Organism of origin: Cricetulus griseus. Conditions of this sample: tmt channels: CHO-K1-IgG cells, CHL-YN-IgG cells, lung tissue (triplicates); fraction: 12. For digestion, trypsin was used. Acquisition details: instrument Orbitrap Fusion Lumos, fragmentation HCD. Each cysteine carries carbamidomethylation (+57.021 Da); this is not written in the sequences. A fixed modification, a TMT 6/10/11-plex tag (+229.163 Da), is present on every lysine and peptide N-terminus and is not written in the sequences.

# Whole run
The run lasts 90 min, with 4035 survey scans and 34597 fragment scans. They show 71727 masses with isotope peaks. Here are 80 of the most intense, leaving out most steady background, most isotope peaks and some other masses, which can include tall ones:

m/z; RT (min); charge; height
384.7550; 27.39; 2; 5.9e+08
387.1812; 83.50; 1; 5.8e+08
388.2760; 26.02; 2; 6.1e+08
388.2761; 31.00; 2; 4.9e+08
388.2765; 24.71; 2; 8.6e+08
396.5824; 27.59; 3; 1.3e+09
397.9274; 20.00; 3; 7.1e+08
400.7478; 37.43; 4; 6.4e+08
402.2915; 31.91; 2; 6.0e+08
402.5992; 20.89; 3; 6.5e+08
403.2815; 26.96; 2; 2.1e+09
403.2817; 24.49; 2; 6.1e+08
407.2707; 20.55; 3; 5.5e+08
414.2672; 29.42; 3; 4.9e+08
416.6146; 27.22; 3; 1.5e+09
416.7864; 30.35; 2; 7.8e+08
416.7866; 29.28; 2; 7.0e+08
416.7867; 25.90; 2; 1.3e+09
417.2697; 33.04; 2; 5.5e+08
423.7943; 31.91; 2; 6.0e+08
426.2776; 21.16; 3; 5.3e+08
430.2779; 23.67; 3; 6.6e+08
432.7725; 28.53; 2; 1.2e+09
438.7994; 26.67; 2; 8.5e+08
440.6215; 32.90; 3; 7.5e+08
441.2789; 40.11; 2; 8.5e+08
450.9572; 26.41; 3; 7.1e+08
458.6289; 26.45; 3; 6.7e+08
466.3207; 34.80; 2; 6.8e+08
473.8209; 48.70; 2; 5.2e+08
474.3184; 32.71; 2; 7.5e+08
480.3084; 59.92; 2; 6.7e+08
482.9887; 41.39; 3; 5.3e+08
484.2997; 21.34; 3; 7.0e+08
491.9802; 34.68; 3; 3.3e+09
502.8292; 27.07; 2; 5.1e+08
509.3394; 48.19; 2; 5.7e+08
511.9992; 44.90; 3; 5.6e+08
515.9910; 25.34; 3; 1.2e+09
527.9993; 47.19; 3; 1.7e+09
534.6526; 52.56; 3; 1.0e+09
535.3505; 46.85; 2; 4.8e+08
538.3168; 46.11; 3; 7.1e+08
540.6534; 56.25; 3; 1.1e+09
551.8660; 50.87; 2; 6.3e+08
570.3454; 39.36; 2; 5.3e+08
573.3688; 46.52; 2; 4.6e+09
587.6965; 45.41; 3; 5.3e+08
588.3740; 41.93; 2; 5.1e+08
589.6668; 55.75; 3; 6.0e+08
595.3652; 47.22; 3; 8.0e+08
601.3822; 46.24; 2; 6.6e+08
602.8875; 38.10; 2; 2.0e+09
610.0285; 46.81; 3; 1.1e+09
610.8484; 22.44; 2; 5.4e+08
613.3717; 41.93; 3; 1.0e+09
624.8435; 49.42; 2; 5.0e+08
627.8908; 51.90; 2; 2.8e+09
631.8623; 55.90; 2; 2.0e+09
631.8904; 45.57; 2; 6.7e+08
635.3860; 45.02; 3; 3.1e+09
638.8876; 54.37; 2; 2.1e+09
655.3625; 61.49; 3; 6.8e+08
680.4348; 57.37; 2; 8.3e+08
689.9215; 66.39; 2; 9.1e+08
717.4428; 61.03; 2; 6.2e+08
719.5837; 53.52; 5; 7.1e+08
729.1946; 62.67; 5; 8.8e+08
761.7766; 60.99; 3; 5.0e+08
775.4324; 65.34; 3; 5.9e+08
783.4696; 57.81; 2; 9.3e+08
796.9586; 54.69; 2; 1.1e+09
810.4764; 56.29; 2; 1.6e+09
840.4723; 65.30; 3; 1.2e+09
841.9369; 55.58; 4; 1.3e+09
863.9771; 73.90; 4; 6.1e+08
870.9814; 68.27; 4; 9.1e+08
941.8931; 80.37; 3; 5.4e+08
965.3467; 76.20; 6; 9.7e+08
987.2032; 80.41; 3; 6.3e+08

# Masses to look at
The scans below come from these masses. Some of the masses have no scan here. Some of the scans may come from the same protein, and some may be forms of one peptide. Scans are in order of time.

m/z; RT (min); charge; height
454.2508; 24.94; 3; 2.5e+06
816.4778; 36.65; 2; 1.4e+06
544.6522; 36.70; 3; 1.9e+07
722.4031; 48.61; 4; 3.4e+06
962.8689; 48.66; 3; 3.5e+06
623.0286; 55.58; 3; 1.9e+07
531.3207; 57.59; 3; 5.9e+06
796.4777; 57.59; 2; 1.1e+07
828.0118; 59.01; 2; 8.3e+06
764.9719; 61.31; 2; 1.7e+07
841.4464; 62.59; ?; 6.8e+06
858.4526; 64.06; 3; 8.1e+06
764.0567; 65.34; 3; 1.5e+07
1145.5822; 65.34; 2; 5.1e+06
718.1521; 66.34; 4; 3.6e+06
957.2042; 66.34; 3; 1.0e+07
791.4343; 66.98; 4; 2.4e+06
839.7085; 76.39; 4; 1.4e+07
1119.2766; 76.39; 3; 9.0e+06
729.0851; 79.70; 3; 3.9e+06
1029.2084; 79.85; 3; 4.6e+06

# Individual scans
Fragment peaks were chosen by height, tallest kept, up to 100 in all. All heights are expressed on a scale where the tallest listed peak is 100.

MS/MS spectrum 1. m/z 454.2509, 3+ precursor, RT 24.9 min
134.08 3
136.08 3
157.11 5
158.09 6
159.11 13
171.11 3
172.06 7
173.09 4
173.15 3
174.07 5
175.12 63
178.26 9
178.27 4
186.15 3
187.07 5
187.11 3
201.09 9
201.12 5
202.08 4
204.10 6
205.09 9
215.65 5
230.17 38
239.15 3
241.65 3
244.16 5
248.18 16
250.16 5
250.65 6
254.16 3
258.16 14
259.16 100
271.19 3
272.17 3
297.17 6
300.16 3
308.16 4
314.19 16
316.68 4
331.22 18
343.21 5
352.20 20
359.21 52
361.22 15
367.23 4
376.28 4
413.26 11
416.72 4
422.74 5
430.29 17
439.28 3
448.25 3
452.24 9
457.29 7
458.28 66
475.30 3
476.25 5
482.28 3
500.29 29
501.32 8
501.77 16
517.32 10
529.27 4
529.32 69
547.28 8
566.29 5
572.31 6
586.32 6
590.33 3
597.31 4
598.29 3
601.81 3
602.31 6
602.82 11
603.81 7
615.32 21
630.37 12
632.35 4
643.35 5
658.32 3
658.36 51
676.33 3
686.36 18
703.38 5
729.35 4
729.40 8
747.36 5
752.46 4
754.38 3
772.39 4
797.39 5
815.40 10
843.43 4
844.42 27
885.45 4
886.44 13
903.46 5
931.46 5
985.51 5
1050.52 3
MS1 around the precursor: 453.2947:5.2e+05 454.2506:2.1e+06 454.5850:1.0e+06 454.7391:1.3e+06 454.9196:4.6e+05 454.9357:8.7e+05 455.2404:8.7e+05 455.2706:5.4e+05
Fragment matches: 175.12 y1, 331.22 y2, 430.29 y3, 215.65 y3^2, 517.32 y4, 259.16 y4^2, 632.35 y5, 316.68 y5^2, 703.38 y6, 352.20 y6^2, 416.72 y7^2, 903.46 y8, 452.24 y8^2, 501.77 y9^2, 359.21 b1, 458.28 b2, 529.32 b3, 658.36 b4, 729.40 b5, 844.42 b6, 931.46 b7, 157.11 y1-18, 158.09 y1-17, 314.19 y2-17, 413.26 y3-17, 500.29 y4-17, 250.16 y4-18^2, 250.65 y4-17^2, 615.32 y5-17, 308.16 y5-17^2, 686.36 y6-17, 815.40 y7-17, 885.45 y8-18, 886.44 y8-17, 985.51 y9-17, 501.32 a3, 630.37 a4, 448.25 p-18^3, 159.11 internal-SV-28, 171.11 internal-VA, 173.09 internal-AE-28, 187.07 internal-AD, 187.11 internal-SV, 201.09 internal-AE, 300.16 internal-VAE, 343.21 internal-SVR, 230.17 cleaved tag
Likeliest peptide: EVAEADSVRR 99%
Protein: Plectin (LOC113834516, A0A9J7JF18)

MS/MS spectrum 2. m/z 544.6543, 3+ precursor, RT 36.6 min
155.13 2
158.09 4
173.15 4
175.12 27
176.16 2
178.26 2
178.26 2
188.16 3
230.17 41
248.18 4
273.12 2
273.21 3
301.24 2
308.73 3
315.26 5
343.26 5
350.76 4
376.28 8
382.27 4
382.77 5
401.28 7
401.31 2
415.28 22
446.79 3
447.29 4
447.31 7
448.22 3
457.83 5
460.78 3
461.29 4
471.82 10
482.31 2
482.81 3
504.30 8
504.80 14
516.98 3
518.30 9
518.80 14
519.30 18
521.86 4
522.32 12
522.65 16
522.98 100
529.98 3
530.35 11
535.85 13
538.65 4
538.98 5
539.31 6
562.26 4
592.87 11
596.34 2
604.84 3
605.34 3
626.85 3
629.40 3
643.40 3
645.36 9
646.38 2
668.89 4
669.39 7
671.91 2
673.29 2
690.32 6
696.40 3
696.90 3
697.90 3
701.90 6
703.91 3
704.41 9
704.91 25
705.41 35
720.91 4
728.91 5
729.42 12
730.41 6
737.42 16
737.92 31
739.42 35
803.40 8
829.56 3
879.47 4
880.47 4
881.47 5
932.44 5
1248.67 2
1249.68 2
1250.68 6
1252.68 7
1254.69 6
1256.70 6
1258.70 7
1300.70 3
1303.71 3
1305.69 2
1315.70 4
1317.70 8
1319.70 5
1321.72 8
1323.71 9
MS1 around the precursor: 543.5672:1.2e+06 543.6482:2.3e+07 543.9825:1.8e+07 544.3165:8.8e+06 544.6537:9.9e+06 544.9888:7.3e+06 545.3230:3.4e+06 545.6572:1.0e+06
Fragment matches: 175.12 y1, 448.22 y4, 562.26 y5, 690.32 y6, 803.40 y7, 932.44 y8, 645.36 y9^2, 343.26 b1, 350.76 b2^2, 829.56 b3, 415.28 b3^2, 471.82 b4^2, 535.85 b5^2, 592.87 b6^2, 643.40 b7^2, 671.91 b8^2, 729.42 b9^2, 158.09 y1-17, 273.12 y2-17, 673.29 y6-17, 720.91 b9-17^2, 315.26 a1, 538.65 p-18^3, 538.98 p-17^3, 230.17 cleaved tag
Likeliest peptide: IKEIQNTGDR 99%
Protein: Plectin (LOC113834516, A0A9J7JF18)

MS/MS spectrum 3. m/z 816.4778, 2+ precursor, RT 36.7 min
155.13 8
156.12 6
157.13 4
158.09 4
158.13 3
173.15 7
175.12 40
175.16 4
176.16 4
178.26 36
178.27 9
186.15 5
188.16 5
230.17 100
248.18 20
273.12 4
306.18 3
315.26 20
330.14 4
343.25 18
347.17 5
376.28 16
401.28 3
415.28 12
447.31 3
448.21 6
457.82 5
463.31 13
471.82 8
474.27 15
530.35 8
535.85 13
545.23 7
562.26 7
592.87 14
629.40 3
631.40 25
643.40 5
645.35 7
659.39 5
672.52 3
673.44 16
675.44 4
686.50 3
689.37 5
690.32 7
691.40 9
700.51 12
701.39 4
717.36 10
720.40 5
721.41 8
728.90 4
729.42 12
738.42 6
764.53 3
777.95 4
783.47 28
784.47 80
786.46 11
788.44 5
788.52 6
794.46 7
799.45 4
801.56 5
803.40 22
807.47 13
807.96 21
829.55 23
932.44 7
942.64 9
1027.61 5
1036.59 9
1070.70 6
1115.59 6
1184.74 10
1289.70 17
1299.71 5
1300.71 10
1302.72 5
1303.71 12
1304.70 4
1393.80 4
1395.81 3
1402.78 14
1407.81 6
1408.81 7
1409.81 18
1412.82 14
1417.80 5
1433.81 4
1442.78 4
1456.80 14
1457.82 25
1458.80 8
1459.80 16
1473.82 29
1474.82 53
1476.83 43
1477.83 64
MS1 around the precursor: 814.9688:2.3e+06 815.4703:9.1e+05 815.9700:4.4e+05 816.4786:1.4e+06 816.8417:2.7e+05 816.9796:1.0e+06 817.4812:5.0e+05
Same neutral mass as scan 2, at another charge and at about the same time. The peaks in common include that scan's b9^2, y1, y4, y5, y6, y7, y8 and y9^2.
Fragment matches: 175.12 y1, 347.17 y3, 448.21 y4, 562.26 y5, 690.32 y6, 803.40 y7, 932.44 y8, 1289.70 y9, 645.35 y9^2, 343.25 b1, 700.51 b2, 829.55 b3, 942.64 b4, 1070.70 b5, 535.85 b5^2, 1184.74 b6, 592.87 b6^2, 643.40 b7^2, 729.42 b9^2, 158.09 y1-17, 273.12 y2-17, 330.14 y3-17, 545.23 y5-17, 315.26 a1, 672.52 a2, 801.56 a3, 807.47 p-18^2, 807.96 p-17^2, 230.17 cleaved tag
Likeliest peptide: IKEIQNTGDR 99%
Protein: Plectin (LOC113834516, A0A9J7JF18)

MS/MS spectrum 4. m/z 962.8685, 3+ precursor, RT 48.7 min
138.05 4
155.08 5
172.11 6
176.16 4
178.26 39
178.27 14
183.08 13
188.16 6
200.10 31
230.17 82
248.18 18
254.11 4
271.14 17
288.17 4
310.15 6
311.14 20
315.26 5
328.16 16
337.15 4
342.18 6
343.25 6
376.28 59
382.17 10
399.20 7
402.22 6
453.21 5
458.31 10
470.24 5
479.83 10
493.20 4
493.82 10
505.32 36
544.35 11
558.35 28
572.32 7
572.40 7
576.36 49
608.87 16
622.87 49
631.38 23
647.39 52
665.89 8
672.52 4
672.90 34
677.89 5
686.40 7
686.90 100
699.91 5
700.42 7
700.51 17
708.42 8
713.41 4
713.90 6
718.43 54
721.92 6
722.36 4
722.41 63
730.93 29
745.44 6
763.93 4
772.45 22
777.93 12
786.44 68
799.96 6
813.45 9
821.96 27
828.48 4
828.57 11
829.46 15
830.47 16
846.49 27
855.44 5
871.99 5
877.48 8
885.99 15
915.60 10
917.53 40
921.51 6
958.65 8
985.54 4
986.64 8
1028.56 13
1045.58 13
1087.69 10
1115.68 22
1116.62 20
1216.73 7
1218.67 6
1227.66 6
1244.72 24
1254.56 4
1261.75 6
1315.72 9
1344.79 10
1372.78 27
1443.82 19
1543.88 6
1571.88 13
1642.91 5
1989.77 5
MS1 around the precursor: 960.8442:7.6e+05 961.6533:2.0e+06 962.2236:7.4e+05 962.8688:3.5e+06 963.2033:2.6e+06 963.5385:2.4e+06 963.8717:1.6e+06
Fragment matches: 376.28 y1, 505.32 y2, 576.36 y3, 647.39 y4, 718.43 y5, 846.49 y6, 917.53 y7, 1045.58 y8, 1116.62 y9, 1315.72 y11, 343.25 b1, 700.51 b2, 828.57 b3, 915.60 b4, 458.31 b4^2, 986.64 b5, 493.82 b5^2, 1115.68 b6, 558.35 b6^2, 1244.72 b7, 622.87 b7^2, 1372.78 b8, 686.90 b8^2, 1443.82 b9, 722.41 b9^2, 1571.88 b10, 786.44 b10^2, 1642.91 b11, 821.96 b11^2, 885.99 b12^2, 921.51 b13^2, 985.54 b14^2, 700.42 y5-18, 828.48 y6-18, 829.46 y6-17, 1028.56 y8-17, 1227.66 y10-17, 677.89 b8-18^2, 713.41 b9-18^2, 713.90 b9-17^2, 777.93 b10-17^2, 813.45 b11-17^2, 877.48 b12-17^2, 315.26 a1, 672.52 a2, 958.65 a5, 1087.69 a6, 1216.73 a7, 1344.79 a8, 1543.88 a10, 172.11 internal-QA-28, 200.10 internal-QA, 271.14 internal-AQA, 328.16 internal-QAQ, 342.18 internal-AQAA, 399.20 internal-QAQA, 230.17 cleaved tag
Likeliest peptide: LKQSAEEQAQAQAQAQAAAEK 99%
Protein: Plectin (LOC113834516, A0A9J7JF18)

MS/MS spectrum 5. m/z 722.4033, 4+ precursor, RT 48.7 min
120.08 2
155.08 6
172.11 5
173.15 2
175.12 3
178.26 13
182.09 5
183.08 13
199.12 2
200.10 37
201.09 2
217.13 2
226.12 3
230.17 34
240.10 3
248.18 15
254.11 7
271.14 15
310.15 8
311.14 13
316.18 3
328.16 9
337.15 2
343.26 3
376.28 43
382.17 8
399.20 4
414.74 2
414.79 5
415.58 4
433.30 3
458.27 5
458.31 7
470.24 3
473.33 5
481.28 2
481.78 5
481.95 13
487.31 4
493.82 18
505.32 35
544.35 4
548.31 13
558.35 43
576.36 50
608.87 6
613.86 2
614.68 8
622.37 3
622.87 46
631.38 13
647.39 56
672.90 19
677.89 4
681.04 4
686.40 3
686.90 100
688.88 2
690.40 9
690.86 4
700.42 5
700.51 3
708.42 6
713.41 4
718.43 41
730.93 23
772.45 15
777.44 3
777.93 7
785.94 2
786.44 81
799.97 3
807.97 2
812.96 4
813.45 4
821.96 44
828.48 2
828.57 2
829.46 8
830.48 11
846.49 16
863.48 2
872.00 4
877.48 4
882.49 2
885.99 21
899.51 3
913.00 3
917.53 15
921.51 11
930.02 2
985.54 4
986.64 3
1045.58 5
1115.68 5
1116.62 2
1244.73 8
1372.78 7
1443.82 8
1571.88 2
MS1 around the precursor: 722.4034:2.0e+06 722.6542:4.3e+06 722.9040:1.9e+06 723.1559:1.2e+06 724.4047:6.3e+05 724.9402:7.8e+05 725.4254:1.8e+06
Same neutral mass as scan 4, at another charge and at about the same time. Recurring here: scan 4's y2, y3, y4, y5, y6, y7, y8 and y9.
Fragment matches: 376.28 y1, 505.32 y2, 576.36 y3, 647.39 y4, 718.43 y5, 846.49 y6, 917.53 y7, 1045.58 y8, 1116.62 y9, 343.26 b1, 700.51 b2, 828.57 b3, 414.79 b3^2, 458.31 b4^2, 986.64 b5, 493.82 b5^2, 1115.68 b6, 558.35 b6^2, 1244.73 b7, 622.87 b7^2, 1372.78 b8, 686.90 b8^2, 1443.82 b9, 1571.88 b10, 786.44 b10^2, 821.96 b11^2, 885.99 b12^2, 921.51 b13^2, 985.54 b14^2, 487.31 y2-18, 700.42 y5-18, 828.48 y6-18, 829.46 y6-17, 414.74 y6-18^2, 899.51 y7-18, 613.86 b7-18^2, 677.89 b8-18^2, 713.41 b9-18^2, 777.44 b10-18^2, 777.93 b10-17^2, 812.96 b11-18^2, 813.45 b11-17^2, 877.48 b12-17^2, 913.00 b13-17^2, 172.11 internal-QA-28, 183.08 internal-AE-18, 200.10 internal-QA, 201.09 internal-AE, 271.14 internal-AQA, 328.16 internal-QAQ, 399.20 internal-QAQA, 230.17 cleaved tag
Likeliest peptide: LKQSAEEQAQAQAQAQAAAEK 99%
Protein: Plectin (LOC113834516, A0A9J7JF18)

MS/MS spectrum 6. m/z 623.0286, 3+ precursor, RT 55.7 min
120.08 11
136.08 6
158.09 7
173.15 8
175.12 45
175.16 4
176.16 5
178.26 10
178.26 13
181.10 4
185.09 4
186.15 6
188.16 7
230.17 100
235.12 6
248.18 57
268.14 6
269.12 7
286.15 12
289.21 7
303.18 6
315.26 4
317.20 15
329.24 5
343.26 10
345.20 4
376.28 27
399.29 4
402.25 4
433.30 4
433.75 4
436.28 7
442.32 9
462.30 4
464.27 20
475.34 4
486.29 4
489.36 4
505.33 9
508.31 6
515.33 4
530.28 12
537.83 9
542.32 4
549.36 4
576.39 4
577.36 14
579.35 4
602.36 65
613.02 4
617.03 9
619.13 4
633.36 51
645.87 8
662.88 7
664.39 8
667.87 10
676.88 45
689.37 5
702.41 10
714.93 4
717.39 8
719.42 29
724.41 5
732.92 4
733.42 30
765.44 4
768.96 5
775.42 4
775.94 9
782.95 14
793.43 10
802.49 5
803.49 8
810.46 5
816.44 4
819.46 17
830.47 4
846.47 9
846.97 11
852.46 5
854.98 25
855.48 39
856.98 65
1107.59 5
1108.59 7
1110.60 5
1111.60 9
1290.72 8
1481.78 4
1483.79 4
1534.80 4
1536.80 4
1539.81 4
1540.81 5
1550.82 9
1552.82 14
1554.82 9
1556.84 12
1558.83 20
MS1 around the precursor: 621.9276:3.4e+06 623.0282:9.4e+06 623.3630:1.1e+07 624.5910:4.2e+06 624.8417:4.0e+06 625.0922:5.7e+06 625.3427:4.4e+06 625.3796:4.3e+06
Fragment matches: 175.12 y1, 303.18 y2, 402.25 y3, 515.33 y4, 602.36 y5, 717.39 y6, 537.83 y7^2, 1290.72 y9, 645.87 y9^2, 702.41 y10^2, 775.94 y11^2, 317.20 b1, 464.27 b2, 577.36 b3, 664.39 b4, 793.43 b5, 633.36 b7^2, 676.88 b8^2, 733.42 b9^2, 782.95 b10^2, 158.09 y1-17, 286.15 y2-17, 775.42 b5-18, 667.87 b8-18^2, 724.41 b9-18^2, 289.21 a1, 436.28 a2, 549.36 a3, 765.44 a5, 617.03 p-18^3, 689.37 internal-SEKD, 120.08 Imm-F, 230.17 cleaved tag
Likeliest peptide: SFLSEKDSLVQR 99%
Protein: Plectin (LOC113834516, A0A9J7JF18)

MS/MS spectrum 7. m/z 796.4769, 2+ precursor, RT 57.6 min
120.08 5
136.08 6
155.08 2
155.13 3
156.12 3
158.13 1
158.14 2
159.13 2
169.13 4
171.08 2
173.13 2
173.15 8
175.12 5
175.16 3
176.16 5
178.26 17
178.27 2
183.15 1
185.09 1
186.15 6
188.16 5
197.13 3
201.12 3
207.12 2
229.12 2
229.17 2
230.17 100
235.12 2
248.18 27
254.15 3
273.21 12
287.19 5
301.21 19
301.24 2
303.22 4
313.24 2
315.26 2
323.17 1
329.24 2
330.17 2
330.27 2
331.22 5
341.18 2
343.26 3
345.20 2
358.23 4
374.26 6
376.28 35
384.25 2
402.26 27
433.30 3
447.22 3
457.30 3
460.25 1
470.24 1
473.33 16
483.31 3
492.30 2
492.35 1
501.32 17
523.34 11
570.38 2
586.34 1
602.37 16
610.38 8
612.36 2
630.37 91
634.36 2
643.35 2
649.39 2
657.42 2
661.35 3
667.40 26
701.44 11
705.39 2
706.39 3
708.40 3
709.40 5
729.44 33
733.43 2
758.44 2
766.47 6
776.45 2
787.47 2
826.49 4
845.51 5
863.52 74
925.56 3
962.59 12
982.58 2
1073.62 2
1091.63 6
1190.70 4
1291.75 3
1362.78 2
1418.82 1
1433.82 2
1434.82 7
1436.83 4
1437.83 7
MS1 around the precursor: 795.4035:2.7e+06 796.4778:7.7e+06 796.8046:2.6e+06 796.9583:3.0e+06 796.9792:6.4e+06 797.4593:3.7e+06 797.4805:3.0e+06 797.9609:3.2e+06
Fragment matches: 376.28 y1, 523.34 y2, 610.38 y3, 667.40 y4, 766.47 y5, 863.52 y6, 962.59 y7, 1091.63 y8, 1190.70 y9, 1291.75 y10, 301.21 b1, 402.26 b2, 501.32 b3, 630.37 b4, 729.44 b5, 826.49 b6, 925.56 b7, 982.58 b8, 649.39 y4-18, 845.51 y6-18, 1073.62 y8-18, 384.25 b2-18, 483.31 b3-18, 612.36 b4-18, 273.21 a1, 374.26 a2, 473.33 a3, 602.37 a4, 701.44 a5, 787.47 p-18^2, 169.13 internal-VP-28, 173.13 internal-TV-28, 197.13 internal-VP, 201.12 internal-TV, 229.12 internal-VE, 254.15 internal-PVG, 330.17 internal-TVE, 341.18 internal-PVGS, 120.08 Imm-F, 230.17 cleaved tag
Likeliest peptide: ATVEVPVGSFK 99%
Protein: Plectin (LOC113834516, A0A9J7JF18)

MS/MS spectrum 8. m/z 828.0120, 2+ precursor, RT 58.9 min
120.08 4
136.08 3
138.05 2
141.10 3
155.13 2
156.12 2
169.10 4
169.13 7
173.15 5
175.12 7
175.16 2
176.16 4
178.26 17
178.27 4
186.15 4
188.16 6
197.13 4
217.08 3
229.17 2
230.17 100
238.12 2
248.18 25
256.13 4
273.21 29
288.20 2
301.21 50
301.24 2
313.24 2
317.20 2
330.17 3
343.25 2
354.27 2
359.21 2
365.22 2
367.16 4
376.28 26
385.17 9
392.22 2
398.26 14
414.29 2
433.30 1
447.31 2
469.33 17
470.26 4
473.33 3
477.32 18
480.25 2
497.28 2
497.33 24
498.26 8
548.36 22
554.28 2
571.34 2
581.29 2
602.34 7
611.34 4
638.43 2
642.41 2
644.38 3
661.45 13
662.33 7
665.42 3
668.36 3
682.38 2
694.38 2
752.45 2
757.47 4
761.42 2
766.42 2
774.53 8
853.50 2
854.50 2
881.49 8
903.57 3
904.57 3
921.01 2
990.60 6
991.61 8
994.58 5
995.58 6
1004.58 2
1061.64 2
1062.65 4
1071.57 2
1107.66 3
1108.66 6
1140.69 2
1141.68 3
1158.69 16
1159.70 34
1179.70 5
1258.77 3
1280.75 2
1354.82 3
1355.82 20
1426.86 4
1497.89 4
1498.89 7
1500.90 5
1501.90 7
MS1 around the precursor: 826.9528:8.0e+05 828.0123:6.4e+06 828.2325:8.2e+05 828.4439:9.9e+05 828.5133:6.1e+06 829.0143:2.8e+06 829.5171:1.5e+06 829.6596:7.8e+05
Fragment matches: 376.28 y1, 477.32 y2, 548.36 y3, 661.45 y4, 774.53 y5, 903.57 y6, 990.60 y7, 1061.64 y8, 1158.69 y9, 1354.82 y11, 301.21 b1, 398.26 b2, 497.33 b3, 665.42 b5, 752.45 b6, 881.49 b7, 994.58 b8, 1107.66 b9, 1140.69 y9-18, 571.34 y9-17^2, 273.21 a1, 469.33 a3, 853.50 a7, 238.12 internal-PAS-18, 256.13 internal-PAS, 330.17 internal-SEL, 365.22 internal-PVPA, 385.17 internal-PASE, 498.26 internal-PASEL, 581.29 internal-PVPASE, 611.34 internal-PASELL, 230.17 cleaved tag, 854.50 a7 M+1, 904.57 y6 M+1
Likeliest peptide: APVPASELLATK 99%
Protein: Plectin (LOC113834516, A0A9J7JF18)

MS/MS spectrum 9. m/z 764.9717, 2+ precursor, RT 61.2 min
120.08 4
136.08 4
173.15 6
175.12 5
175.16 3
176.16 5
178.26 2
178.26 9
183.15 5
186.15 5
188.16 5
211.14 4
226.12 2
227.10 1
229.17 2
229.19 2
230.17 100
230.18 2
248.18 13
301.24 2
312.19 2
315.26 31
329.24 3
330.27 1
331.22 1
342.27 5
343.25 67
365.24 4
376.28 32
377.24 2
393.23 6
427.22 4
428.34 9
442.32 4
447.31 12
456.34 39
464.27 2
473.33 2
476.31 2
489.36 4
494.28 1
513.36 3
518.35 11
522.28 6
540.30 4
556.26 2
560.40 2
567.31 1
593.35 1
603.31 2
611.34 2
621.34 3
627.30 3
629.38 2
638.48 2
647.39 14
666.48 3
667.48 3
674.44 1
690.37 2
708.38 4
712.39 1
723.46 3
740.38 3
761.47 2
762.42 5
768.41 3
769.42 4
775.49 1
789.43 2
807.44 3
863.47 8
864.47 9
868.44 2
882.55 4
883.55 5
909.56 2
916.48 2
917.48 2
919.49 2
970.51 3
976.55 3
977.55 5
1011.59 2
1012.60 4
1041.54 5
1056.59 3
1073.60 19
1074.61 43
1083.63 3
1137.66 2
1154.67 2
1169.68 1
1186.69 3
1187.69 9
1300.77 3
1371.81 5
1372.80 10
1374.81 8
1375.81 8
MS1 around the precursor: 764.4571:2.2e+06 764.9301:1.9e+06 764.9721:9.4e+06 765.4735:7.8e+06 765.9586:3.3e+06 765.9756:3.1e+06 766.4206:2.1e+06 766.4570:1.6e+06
Fragment matches: 376.28 y1, 447.31 y2, 518.35 y3, 647.39 y4, 762.42 y5, 863.47 y6, 976.55 y7, 1073.60 y8, 1186.69 y9, 343.25 b1, 456.34 b2, 666.48 b4, 882.55 b6, 1011.59 b7, 629.38 y4-18, 315.26 a1, 428.34 a2, 638.48 a4, 312.19 internal-PLT, 427.22 internal-PLTD, 556.26 internal-PLTDE, 627.30 internal-PLTDEA, 230.17 cleaved tag
Likeliest peptide: LLPLTDEAAK 99%
Protein: Plectin (LOC113834516, A0A9J7JF18)

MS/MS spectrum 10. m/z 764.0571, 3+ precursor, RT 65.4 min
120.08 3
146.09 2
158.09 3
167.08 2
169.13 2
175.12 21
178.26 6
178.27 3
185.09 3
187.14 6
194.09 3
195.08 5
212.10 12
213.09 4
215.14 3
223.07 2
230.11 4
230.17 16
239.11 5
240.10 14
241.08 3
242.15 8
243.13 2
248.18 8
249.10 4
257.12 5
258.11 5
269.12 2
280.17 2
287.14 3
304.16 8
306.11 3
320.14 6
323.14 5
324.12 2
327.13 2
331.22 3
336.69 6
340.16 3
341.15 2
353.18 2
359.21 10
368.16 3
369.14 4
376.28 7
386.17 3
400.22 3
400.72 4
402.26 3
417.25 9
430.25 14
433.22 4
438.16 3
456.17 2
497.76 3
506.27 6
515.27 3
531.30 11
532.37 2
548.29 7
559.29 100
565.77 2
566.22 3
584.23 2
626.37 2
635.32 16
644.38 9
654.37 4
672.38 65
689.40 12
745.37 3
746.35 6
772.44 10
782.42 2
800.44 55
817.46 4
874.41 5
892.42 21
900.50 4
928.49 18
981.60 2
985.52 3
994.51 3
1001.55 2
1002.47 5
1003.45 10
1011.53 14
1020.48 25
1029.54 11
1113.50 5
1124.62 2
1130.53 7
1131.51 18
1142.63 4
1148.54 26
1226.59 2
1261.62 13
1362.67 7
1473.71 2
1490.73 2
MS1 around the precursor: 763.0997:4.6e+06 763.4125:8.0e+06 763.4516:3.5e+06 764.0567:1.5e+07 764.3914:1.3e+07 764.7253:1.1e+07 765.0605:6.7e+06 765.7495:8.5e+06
Fragment matches: 175.12 y1, 304.16 y2, 417.25 y3, 548.29 y4, 635.32 y5, 892.42 y7, 1020.48 y8, 1148.54 y9, 1261.62 y10, 1362.67 y11, 1490.73 y12, 359.21 b1, 430.25 b2, 559.29 b3, 672.38 b4, 800.44 b5, 928.49 b6, 1029.54 b7, 1142.63 b8, 158.09 y1-17, 287.14 y2-17, 400.22 y3-17, 745.37 y6-18, 746.35 y6-17, 874.41 y7-18, 1002.47 y8-18, 1003.45 y8-17, 1130.53 y9-18, 1131.51 y9-17, 565.77 y9-18^2, 1473.71 y12-17, 654.37 b4-18, 782.42 b5-18, 1011.53 b7-18, 1124.62 b8-18, 331.22 a1, 402.26 a2, 531.30 a3, 644.38 a4, 772.44 a5, 900.50 a6, 1001.55 a7, 187.14 internal-TL-28, 212.10 internal-QT-18, 215.14 internal-TL, 230.11 internal-QT, 240.10 internal-QE-18, 242.15 internal-LQ, 243.13 internal-EL, 257.12 internal-QQ, 258.11 internal-QE, 368.16 internal-QQE-18, 386.17 internal-QQE, 230.17 cleaved tag
Likeliest peptide: EAELQQTLQQEQSMLER 99%
Protein: Plectin (LOC113834516, A0A9J7JF18)

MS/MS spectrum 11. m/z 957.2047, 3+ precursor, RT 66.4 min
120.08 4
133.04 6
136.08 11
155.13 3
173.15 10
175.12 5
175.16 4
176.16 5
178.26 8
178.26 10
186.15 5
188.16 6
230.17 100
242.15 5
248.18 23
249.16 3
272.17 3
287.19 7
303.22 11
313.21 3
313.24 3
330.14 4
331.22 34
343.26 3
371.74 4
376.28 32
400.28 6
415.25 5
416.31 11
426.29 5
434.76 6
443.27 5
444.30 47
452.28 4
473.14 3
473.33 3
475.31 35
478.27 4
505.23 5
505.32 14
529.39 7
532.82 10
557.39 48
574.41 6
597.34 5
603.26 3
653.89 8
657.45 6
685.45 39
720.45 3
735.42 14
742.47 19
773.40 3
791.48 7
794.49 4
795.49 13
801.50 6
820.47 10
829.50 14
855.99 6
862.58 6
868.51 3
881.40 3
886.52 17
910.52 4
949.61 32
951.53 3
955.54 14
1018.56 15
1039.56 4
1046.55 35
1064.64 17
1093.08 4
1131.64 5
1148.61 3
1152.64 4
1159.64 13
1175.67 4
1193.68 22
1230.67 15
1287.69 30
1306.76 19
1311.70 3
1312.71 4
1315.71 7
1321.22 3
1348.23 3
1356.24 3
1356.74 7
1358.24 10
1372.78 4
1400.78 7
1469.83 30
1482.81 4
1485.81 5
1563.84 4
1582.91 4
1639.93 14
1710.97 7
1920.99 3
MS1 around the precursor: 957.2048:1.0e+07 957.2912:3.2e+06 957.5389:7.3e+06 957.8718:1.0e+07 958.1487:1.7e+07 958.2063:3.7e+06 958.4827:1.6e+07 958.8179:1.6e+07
Fragment matches: 376.28 y1, 505.32 y2, 862.58 y3, 949.61 y4, 475.31 y4^2, 1064.64 y5, 532.82 y5^2, 1193.68 y6, 597.34 y6^2, 1306.76 y7, 653.89 y7^2, 1469.83 y8, 735.42 y8^2, 1582.91 y9, 1639.93 y10, 820.47 y10^2, 1710.97 y11, 855.99 y11^2, 1093.08 y16^2, 331.22 b1, 444.30 b2, 557.39 b3, 685.45 b4, 742.47 b5, 829.50 b6, 886.52 b7, 1046.55 b8, 1159.64 b9, 1230.67 b10, 1287.69 b11, 1400.78 b12, 1563.84 b13, 1920.99 b16, 1175.67 y6-18, 426.29 b2-18, 868.51 b7-18, 303.22 a1, 416.31 a2, 529.39 a3, 657.45 a4, 801.50 a6, 1018.56 a8, 1131.64 a9, 1372.78 a12, 951.53 p-17^3, 242.15 internal-LQ, 330.14 internal-QGSG, 133.04 Imm-C(cam), 136.08 Imm-Y, 230.17 cleaved tag
Likeliest peptide: TLLQGSGCLAGIYLEDSKEK 99%
Protein: Plectin (LOC113834516, A0A9J7JF18)

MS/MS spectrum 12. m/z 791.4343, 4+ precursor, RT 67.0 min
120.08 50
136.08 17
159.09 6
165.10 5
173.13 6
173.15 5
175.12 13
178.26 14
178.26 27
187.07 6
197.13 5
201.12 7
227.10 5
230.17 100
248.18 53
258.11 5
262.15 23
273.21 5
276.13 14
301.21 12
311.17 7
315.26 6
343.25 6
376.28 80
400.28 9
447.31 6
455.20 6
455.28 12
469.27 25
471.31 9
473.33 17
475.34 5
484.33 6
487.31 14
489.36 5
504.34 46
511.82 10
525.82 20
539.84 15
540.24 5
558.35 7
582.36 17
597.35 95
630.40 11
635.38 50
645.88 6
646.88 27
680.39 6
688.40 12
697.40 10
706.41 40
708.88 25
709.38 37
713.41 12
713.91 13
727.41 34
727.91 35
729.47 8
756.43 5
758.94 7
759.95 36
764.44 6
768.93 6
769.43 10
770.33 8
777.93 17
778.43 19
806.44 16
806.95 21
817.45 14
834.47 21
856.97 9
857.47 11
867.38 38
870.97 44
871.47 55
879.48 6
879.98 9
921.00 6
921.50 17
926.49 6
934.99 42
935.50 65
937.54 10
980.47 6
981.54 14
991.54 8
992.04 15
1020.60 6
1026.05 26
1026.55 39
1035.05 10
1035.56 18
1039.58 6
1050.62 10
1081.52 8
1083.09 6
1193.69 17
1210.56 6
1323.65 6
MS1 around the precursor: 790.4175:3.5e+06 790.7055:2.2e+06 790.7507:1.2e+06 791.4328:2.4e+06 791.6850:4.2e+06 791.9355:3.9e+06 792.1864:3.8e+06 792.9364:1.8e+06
Fragment matches: 376.28 y1, 504.34 y2, 635.38 y3, 706.41 y4, 834.47 y5, 981.54 y6, 301.21 b1, 400.28 b2, 558.35 b4, 539.84 b6^2, 1193.69 b7, 597.35 b7^2, 645.88 b8^2, 727.41 b9^2, 777.93 b10^2, 806.44 b11^2, 870.97 b12^2, 934.99 b13^2, 991.54 b14^2, 1035.05 b15^2, 487.31 y2-17, 688.40 y4-18, 817.45 y5-17, 768.93 b10-18^2, 1026.05 b15-18^2, 1026.55 b15-17^2, 1083.09 b16-17^2, 273.21 a1, 473.33 a3, 173.13 internal-VT-28, 187.07 internal-GE, 201.12 internal-VT, 258.11 internal-EQ, 276.13 internal-FQ, 120.08 Imm-F, 136.08 Imm-Y, 230.17 cleaved tag, 727.91 b9^2 M+1, 769.43 b10-18^2 M+1, 778.43 b10^2 M+1, 806.95 b11^2 M+1, 871.47 b12^2 M+1, 935.50 b13^2 M+1, 992.04 b14^2 M+1, 1035.56 b15^2 M+1
Likeliest peptide: AVTGYKDPYTGEQISLFQAMQK 99%
Protein: Plectin (LOC113834516, A0A9J7JF18)

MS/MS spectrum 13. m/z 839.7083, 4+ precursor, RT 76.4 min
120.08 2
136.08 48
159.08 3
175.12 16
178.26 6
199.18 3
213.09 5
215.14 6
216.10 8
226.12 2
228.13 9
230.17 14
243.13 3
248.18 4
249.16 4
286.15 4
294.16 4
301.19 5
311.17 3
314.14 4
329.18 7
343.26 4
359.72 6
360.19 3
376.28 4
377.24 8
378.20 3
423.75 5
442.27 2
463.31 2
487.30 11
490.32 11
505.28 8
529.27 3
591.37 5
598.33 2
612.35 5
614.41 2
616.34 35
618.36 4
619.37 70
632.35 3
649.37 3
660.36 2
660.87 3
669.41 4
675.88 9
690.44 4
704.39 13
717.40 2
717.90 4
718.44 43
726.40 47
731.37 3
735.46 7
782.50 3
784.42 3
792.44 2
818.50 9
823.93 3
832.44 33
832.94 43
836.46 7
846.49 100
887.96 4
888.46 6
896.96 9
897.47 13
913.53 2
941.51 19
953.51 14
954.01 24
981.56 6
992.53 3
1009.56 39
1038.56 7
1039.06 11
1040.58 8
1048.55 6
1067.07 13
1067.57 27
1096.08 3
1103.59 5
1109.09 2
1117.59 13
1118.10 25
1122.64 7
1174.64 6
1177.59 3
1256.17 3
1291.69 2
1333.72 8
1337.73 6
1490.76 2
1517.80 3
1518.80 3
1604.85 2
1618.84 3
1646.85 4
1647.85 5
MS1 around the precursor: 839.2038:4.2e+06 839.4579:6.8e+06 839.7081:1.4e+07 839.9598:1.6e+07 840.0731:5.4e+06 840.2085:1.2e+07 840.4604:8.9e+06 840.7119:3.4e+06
Fragment matches: 175.12 y1, 487.30 y4, 616.34 y5, 731.37 y6, 941.51 y8, 1040.58 y9, 675.88 y12^2, 726.40 y13^2, 832.44 y15^2, 896.96 y16^2, 953.51 y17^2, 1038.56 y19^2, 1067.07 y20^2, 1117.59 y21^2, 377.24 b1, 490.32 b2, 619.37 b3, 718.44 b4, 846.49 b5, 1009.56 b6, 1122.64 b7, 1337.73 b10, 286.15 y2-17, 598.33 y5-18, 1333.72 y12-17, 717.40 y13-18^2, 717.90 y13-17^2, 1646.85 y15-17, 823.93 y15-17^2, 887.96 y16-18^2, 1109.09 y21-17^2, 992.53 b6-17, 1518.80 b26-17^2, 591.37 a3, 690.44 a4, 818.50 a5, 981.56 a6, 159.08 internal-TG, 213.09 internal-PD, 215.14 internal-LT, 216.10 internal-TGG, 228.13 internal-VQ, 243.13 internal-LE, 314.14 internal-PDT, 329.18 internal-LTGG, 360.19 internal-YLT-18, 378.20 internal-YLT, 120.08 Imm-F, 136.08 Imm-Y, 230.17 cleaved tag, 832.94 y15^2 M+1, 888.46 y16-18^2 M+1, 897.47 y16^2 M+1, 954.01 y17^2 M+1, 1039.06 y19^2 M+1, 1067.57 y20^2 M+1, 1118.10 y21^2 M+1, 1647.85 y15-17 M+1
Likeliest peptide: FLEVQYLTGGLIEPDTPGRVPLDEALQR 99%
Protein: Plectin (LOC113834516, A0A9J7JF18)

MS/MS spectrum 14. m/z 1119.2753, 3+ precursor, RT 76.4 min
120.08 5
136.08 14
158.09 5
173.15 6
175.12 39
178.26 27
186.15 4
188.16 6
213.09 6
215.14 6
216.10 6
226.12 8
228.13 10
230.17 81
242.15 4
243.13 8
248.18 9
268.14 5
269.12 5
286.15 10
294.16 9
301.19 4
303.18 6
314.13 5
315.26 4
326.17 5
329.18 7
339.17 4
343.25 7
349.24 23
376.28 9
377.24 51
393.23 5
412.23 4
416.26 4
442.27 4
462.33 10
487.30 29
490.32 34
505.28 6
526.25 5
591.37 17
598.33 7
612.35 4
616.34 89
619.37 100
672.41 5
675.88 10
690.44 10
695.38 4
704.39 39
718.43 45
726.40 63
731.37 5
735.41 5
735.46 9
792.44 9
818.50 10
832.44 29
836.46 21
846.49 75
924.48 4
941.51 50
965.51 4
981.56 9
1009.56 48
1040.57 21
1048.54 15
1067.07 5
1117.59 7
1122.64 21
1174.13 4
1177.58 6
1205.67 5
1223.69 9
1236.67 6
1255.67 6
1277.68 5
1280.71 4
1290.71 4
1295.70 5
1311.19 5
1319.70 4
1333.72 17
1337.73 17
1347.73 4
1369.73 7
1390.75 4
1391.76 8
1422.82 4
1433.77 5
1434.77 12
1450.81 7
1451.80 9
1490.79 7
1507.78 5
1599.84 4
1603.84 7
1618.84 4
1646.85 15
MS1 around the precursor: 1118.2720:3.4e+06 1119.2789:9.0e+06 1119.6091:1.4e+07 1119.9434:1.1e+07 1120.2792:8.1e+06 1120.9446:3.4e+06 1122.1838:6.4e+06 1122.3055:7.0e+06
Same neutral mass as scan 13, at another charge and at about the same time. Shared peaks include that scan's y6, y8, y9, y12^2, y13^2, y15^2, y20^2 and y21^2.
Fragment matches: 175.12 y1, 303.18 y2, 416.26 y3, 487.30 y4, 616.34 y5, 731.37 y6, 941.51 y8, 1040.57 y9, 675.88 y12^2, 1451.80 y13, 726.40 y13^2, 832.44 y15^2, 1067.07 y20^2, 1117.59 y21^2, 1174.13 y22^2, 1255.67 y23^2, 1319.70 y24^2, 377.24 b1, 490.32 b2, 619.37 b3, 718.43 b4, 846.49 b5, 1009.56 b6, 1122.64 b7, 1223.69 b8, 1280.71 b9, 1337.73 b10, 1450.81 b11, 158.09 y1-17, 286.15 y2-17, 598.33 y5-18, 924.48 y8-17, 1236.67 y11-17, 1333.72 y12-17, 1434.77 y13-17, 1646.85 y15-17, 1311.19 y24-17^2, 1205.67 b8-18, 349.24 a1, 462.33 a2, 591.37 a3, 690.44 a4, 818.50 a5, 981.56 a6, 1422.82 a11, 213.09 internal-PD, 215.14 internal-LT, 216.10 internal-TGG, 228.13 internal-VQ, 242.15 internal-LQ, 243.13 internal-LE, 314.13 internal-PDT, 326.17 internal-PLD, 329.18 internal-LTGG, 412.23 internal-TPGR, 526.25 internal-PLDEA, 120.08 Imm-F, 136.08 Imm-Y, 230.17 cleaved tag
Likeliest peptide: FLEVQYLTGGLIEPDTPGRVPLDEALQR 99%
Protein: Plectin (LOC113834516, A0A9J7JF18)

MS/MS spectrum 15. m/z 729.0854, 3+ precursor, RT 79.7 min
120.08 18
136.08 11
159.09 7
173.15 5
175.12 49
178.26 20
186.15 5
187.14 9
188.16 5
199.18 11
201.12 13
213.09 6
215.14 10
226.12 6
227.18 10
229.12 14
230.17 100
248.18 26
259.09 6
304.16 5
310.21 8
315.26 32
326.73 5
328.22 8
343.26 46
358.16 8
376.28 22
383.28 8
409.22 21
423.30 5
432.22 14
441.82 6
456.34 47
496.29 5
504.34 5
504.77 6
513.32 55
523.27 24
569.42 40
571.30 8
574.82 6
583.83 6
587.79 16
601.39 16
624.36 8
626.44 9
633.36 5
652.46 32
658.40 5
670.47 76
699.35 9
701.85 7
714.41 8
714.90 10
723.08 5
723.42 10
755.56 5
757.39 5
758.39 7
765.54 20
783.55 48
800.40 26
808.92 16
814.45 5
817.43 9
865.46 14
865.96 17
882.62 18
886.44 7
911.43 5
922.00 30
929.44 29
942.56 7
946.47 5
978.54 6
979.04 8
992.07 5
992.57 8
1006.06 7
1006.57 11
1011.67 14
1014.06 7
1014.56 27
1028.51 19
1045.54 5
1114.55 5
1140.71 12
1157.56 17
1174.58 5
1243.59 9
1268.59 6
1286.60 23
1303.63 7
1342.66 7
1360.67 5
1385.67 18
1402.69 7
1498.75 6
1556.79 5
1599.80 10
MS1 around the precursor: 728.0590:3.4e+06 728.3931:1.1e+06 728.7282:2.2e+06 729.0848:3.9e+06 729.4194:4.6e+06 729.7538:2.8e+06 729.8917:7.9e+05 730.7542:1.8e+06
Fragment matches: 175.12 y1, 304.16 y2, 432.22 y3, 817.43 y6, 409.22 y6^2, 946.47 y7, 1045.54 y8, 523.27 y8^2, 1174.58 y9, 587.79 y9^2, 1303.63 y10, 1402.69 y11, 701.85 y11^2, 758.39 y12^2, 808.92 y13^2, 865.46 y14^2, 922.00 y15^2, 343.26 b1, 456.34 b2, 569.42 b3, 670.47 b4, 783.55 b5, 882.62 b6, 1011.67 b7, 1140.71 b8, 1006.06 b15^2, 571.30 y4-17, 699.35 y5-17, 800.40 y6-17, 929.44 y7-17, 1028.51 y8-17, 1157.56 y9-17, 1286.60 y10-17, 1385.67 y11-17, 1498.75 y12-17, 1599.80 y13-17, 652.46 b4-18, 765.54 b5-18, 315.26 a1, 755.56 a5, 723.08 p-18^3, 723.42 p-17^3, 187.14 internal-IT-28, 199.18 internal-LI-28, 201.12 internal-VE-28, 215.14 internal-IT, 227.18 internal-LI, 229.12 internal-VE, 259.09 internal-EE, 310.21 internal-LIT-18, 328.22 internal-LIT, 358.16 internal-VEE, 230.17 cleaved tag, 865.96 y14^2 M+1, 1006.57 b15^2 M+1
Likeliest peptide: ILITIVEEVETQRQER 99%
Protein: Plectin (LOC113834516, A0A9J7JF18)

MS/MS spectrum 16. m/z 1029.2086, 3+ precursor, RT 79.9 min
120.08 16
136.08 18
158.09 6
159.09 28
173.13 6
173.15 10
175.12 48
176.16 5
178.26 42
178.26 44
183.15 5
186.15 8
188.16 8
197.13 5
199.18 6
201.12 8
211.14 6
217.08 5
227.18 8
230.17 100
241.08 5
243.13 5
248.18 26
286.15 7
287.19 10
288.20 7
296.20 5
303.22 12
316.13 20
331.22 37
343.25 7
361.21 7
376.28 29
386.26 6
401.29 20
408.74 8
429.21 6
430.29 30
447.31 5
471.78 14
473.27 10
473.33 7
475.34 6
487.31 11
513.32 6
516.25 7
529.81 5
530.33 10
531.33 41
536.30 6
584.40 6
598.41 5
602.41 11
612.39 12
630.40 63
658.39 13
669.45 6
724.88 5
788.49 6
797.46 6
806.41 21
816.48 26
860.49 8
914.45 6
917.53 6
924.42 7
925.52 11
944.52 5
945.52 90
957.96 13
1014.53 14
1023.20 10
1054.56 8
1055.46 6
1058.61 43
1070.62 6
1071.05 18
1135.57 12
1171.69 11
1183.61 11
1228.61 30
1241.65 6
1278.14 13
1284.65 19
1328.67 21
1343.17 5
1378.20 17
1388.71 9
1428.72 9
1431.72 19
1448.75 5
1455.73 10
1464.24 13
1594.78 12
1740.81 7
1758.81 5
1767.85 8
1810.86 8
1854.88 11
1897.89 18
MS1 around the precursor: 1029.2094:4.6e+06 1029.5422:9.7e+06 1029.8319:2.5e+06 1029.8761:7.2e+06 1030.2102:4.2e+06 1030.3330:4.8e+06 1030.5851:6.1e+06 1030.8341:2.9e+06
Fragment matches: 175.12 y1, 288.20 y2, 401.29 y3, 530.33 y4, 658.39 y5, 471.78 y7^2, 536.30 y8^2, 1448.75 y11, 724.88 y11^2, 806.41 y12^2, 914.45 y14^2, 957.96 y15^2, 1071.05 y17^2, 1135.57 y18^2, 1228.61 y19^2, 1278.14 y20^2, 1328.67 y21^2, 1378.20 y22^2, 331.22 b1, 430.29 b2, 531.33 b3, 630.40 b4, 816.48 b5, 945.52 b6, 1058.61 b7, 1171.69 b8, 1343.17 b20^2, 158.09 y1-17, 797.46 y6-17, 925.52 y7-17, 1054.56 y8-17, 1183.61 y9-17, 1284.65 y10-17, 1431.72 y11-17, 1594.78 y12-17, 1810.86 y14-17, 1897.89 y15-17, 513.32 b3-18, 612.39 b4-18, 303.22 a1, 602.41 a4, 788.49 a5, 917.53 a6, 1023.20 p-18^3, 173.13 internal-VT-28, 199.18 internal-LI-28, 201.12 internal-VT, 217.08 internal-SE, 227.18 internal-LI, 243.13 internal-EL, 286.15 internal-VW, 316.13 internal-WE, 429.21 internal-WEL, 516.25 internal-TVWE, 120.08 Imm-F, 136.08 Imm-Y, 159.09 Imm-W, 230.17 cleaved tag
Likeliest peptide: TVTVWELISSEYFTEEQRQELLR 99%
Protein: Plectin (LOC113834516, A0A9J7JF18)

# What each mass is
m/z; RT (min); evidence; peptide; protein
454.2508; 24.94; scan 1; EVAEADSVRR; Plectin (A0A9J7JF18)
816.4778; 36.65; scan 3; IKEIQNTGDR; Plectin (A0A9J7JF18)
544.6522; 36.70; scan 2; IKEIQNTGDR; Plectin (A0A9J7JF18)
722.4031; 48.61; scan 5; LKQSAEEQAQAQAQAQAAAEK; Plectin (A0A9J7JF18)
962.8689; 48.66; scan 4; LKQSAEEQAQAQAQAQAAAEK; Plectin (A0A9J7JF18)
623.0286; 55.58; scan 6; SFLSEKDSLVQR; Plectin (A0A9J7JF18)
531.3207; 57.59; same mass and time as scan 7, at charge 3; ATVEVPVGSFK; Plectin (A0A9J7JF18)
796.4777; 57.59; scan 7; ATVEVPVGSFK; Plectin (A0A9J7JF18)
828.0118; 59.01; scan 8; APVPASELLATK; Plectin (A0A9J7JF18)
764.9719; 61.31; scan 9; LLPLTDEAAK; Plectin (A0A9J7JF18)
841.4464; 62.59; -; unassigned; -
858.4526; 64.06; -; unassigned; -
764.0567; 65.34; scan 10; EAELQQTLQQEQSMLER; Plectin (A0A9J7JF18)
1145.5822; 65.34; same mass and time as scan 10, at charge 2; EAELQQTLQQEQSMLER; Plectin (A0A9J7JF18)
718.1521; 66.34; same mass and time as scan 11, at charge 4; TLLQGSGCLAGIYLEDSKEK; Plectin (A0A9J7JF18)
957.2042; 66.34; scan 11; TLLQGSGCLAGIYLEDSKEK; Plectin (A0A9J7JF18)
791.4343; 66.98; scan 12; AVTGYKDPYTGEQISLFQAMQK; Plectin (A0A9J7JF18)
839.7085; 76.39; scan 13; FLEVQYLTGGLIEPDTPGRVPLDEALQR; Plectin (A0A9J7JF18)
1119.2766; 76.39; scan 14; FLEVQYLTGGLIEPDTPGRVPLDEALQR; Plectin (A0A9J7JF18)
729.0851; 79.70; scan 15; ILITIVEEVETQRQER; Plectin (A0A9J7JF18)
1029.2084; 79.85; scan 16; TVTVWELISSEYFTEEQRQELLR; Plectin (A0A9J7JF18)

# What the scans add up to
- Scans 1, 2, 3, 4, 5, 6, 7, 8, 9, 10, 11, 12, 13, 14, 15 and 16: 13 peptides of Plectin (LOC113834516, A0A9J7JF18). These scans cover residues 812-821, 2202-2218, 2257-2277, 2634-2645, 2913-2934, 3021-3030, 3149-3158, 3377-3387, 3390-3412, 3427-3442, 3450-3461, 3489-3508 and 4527-4554 of its 4687 residues.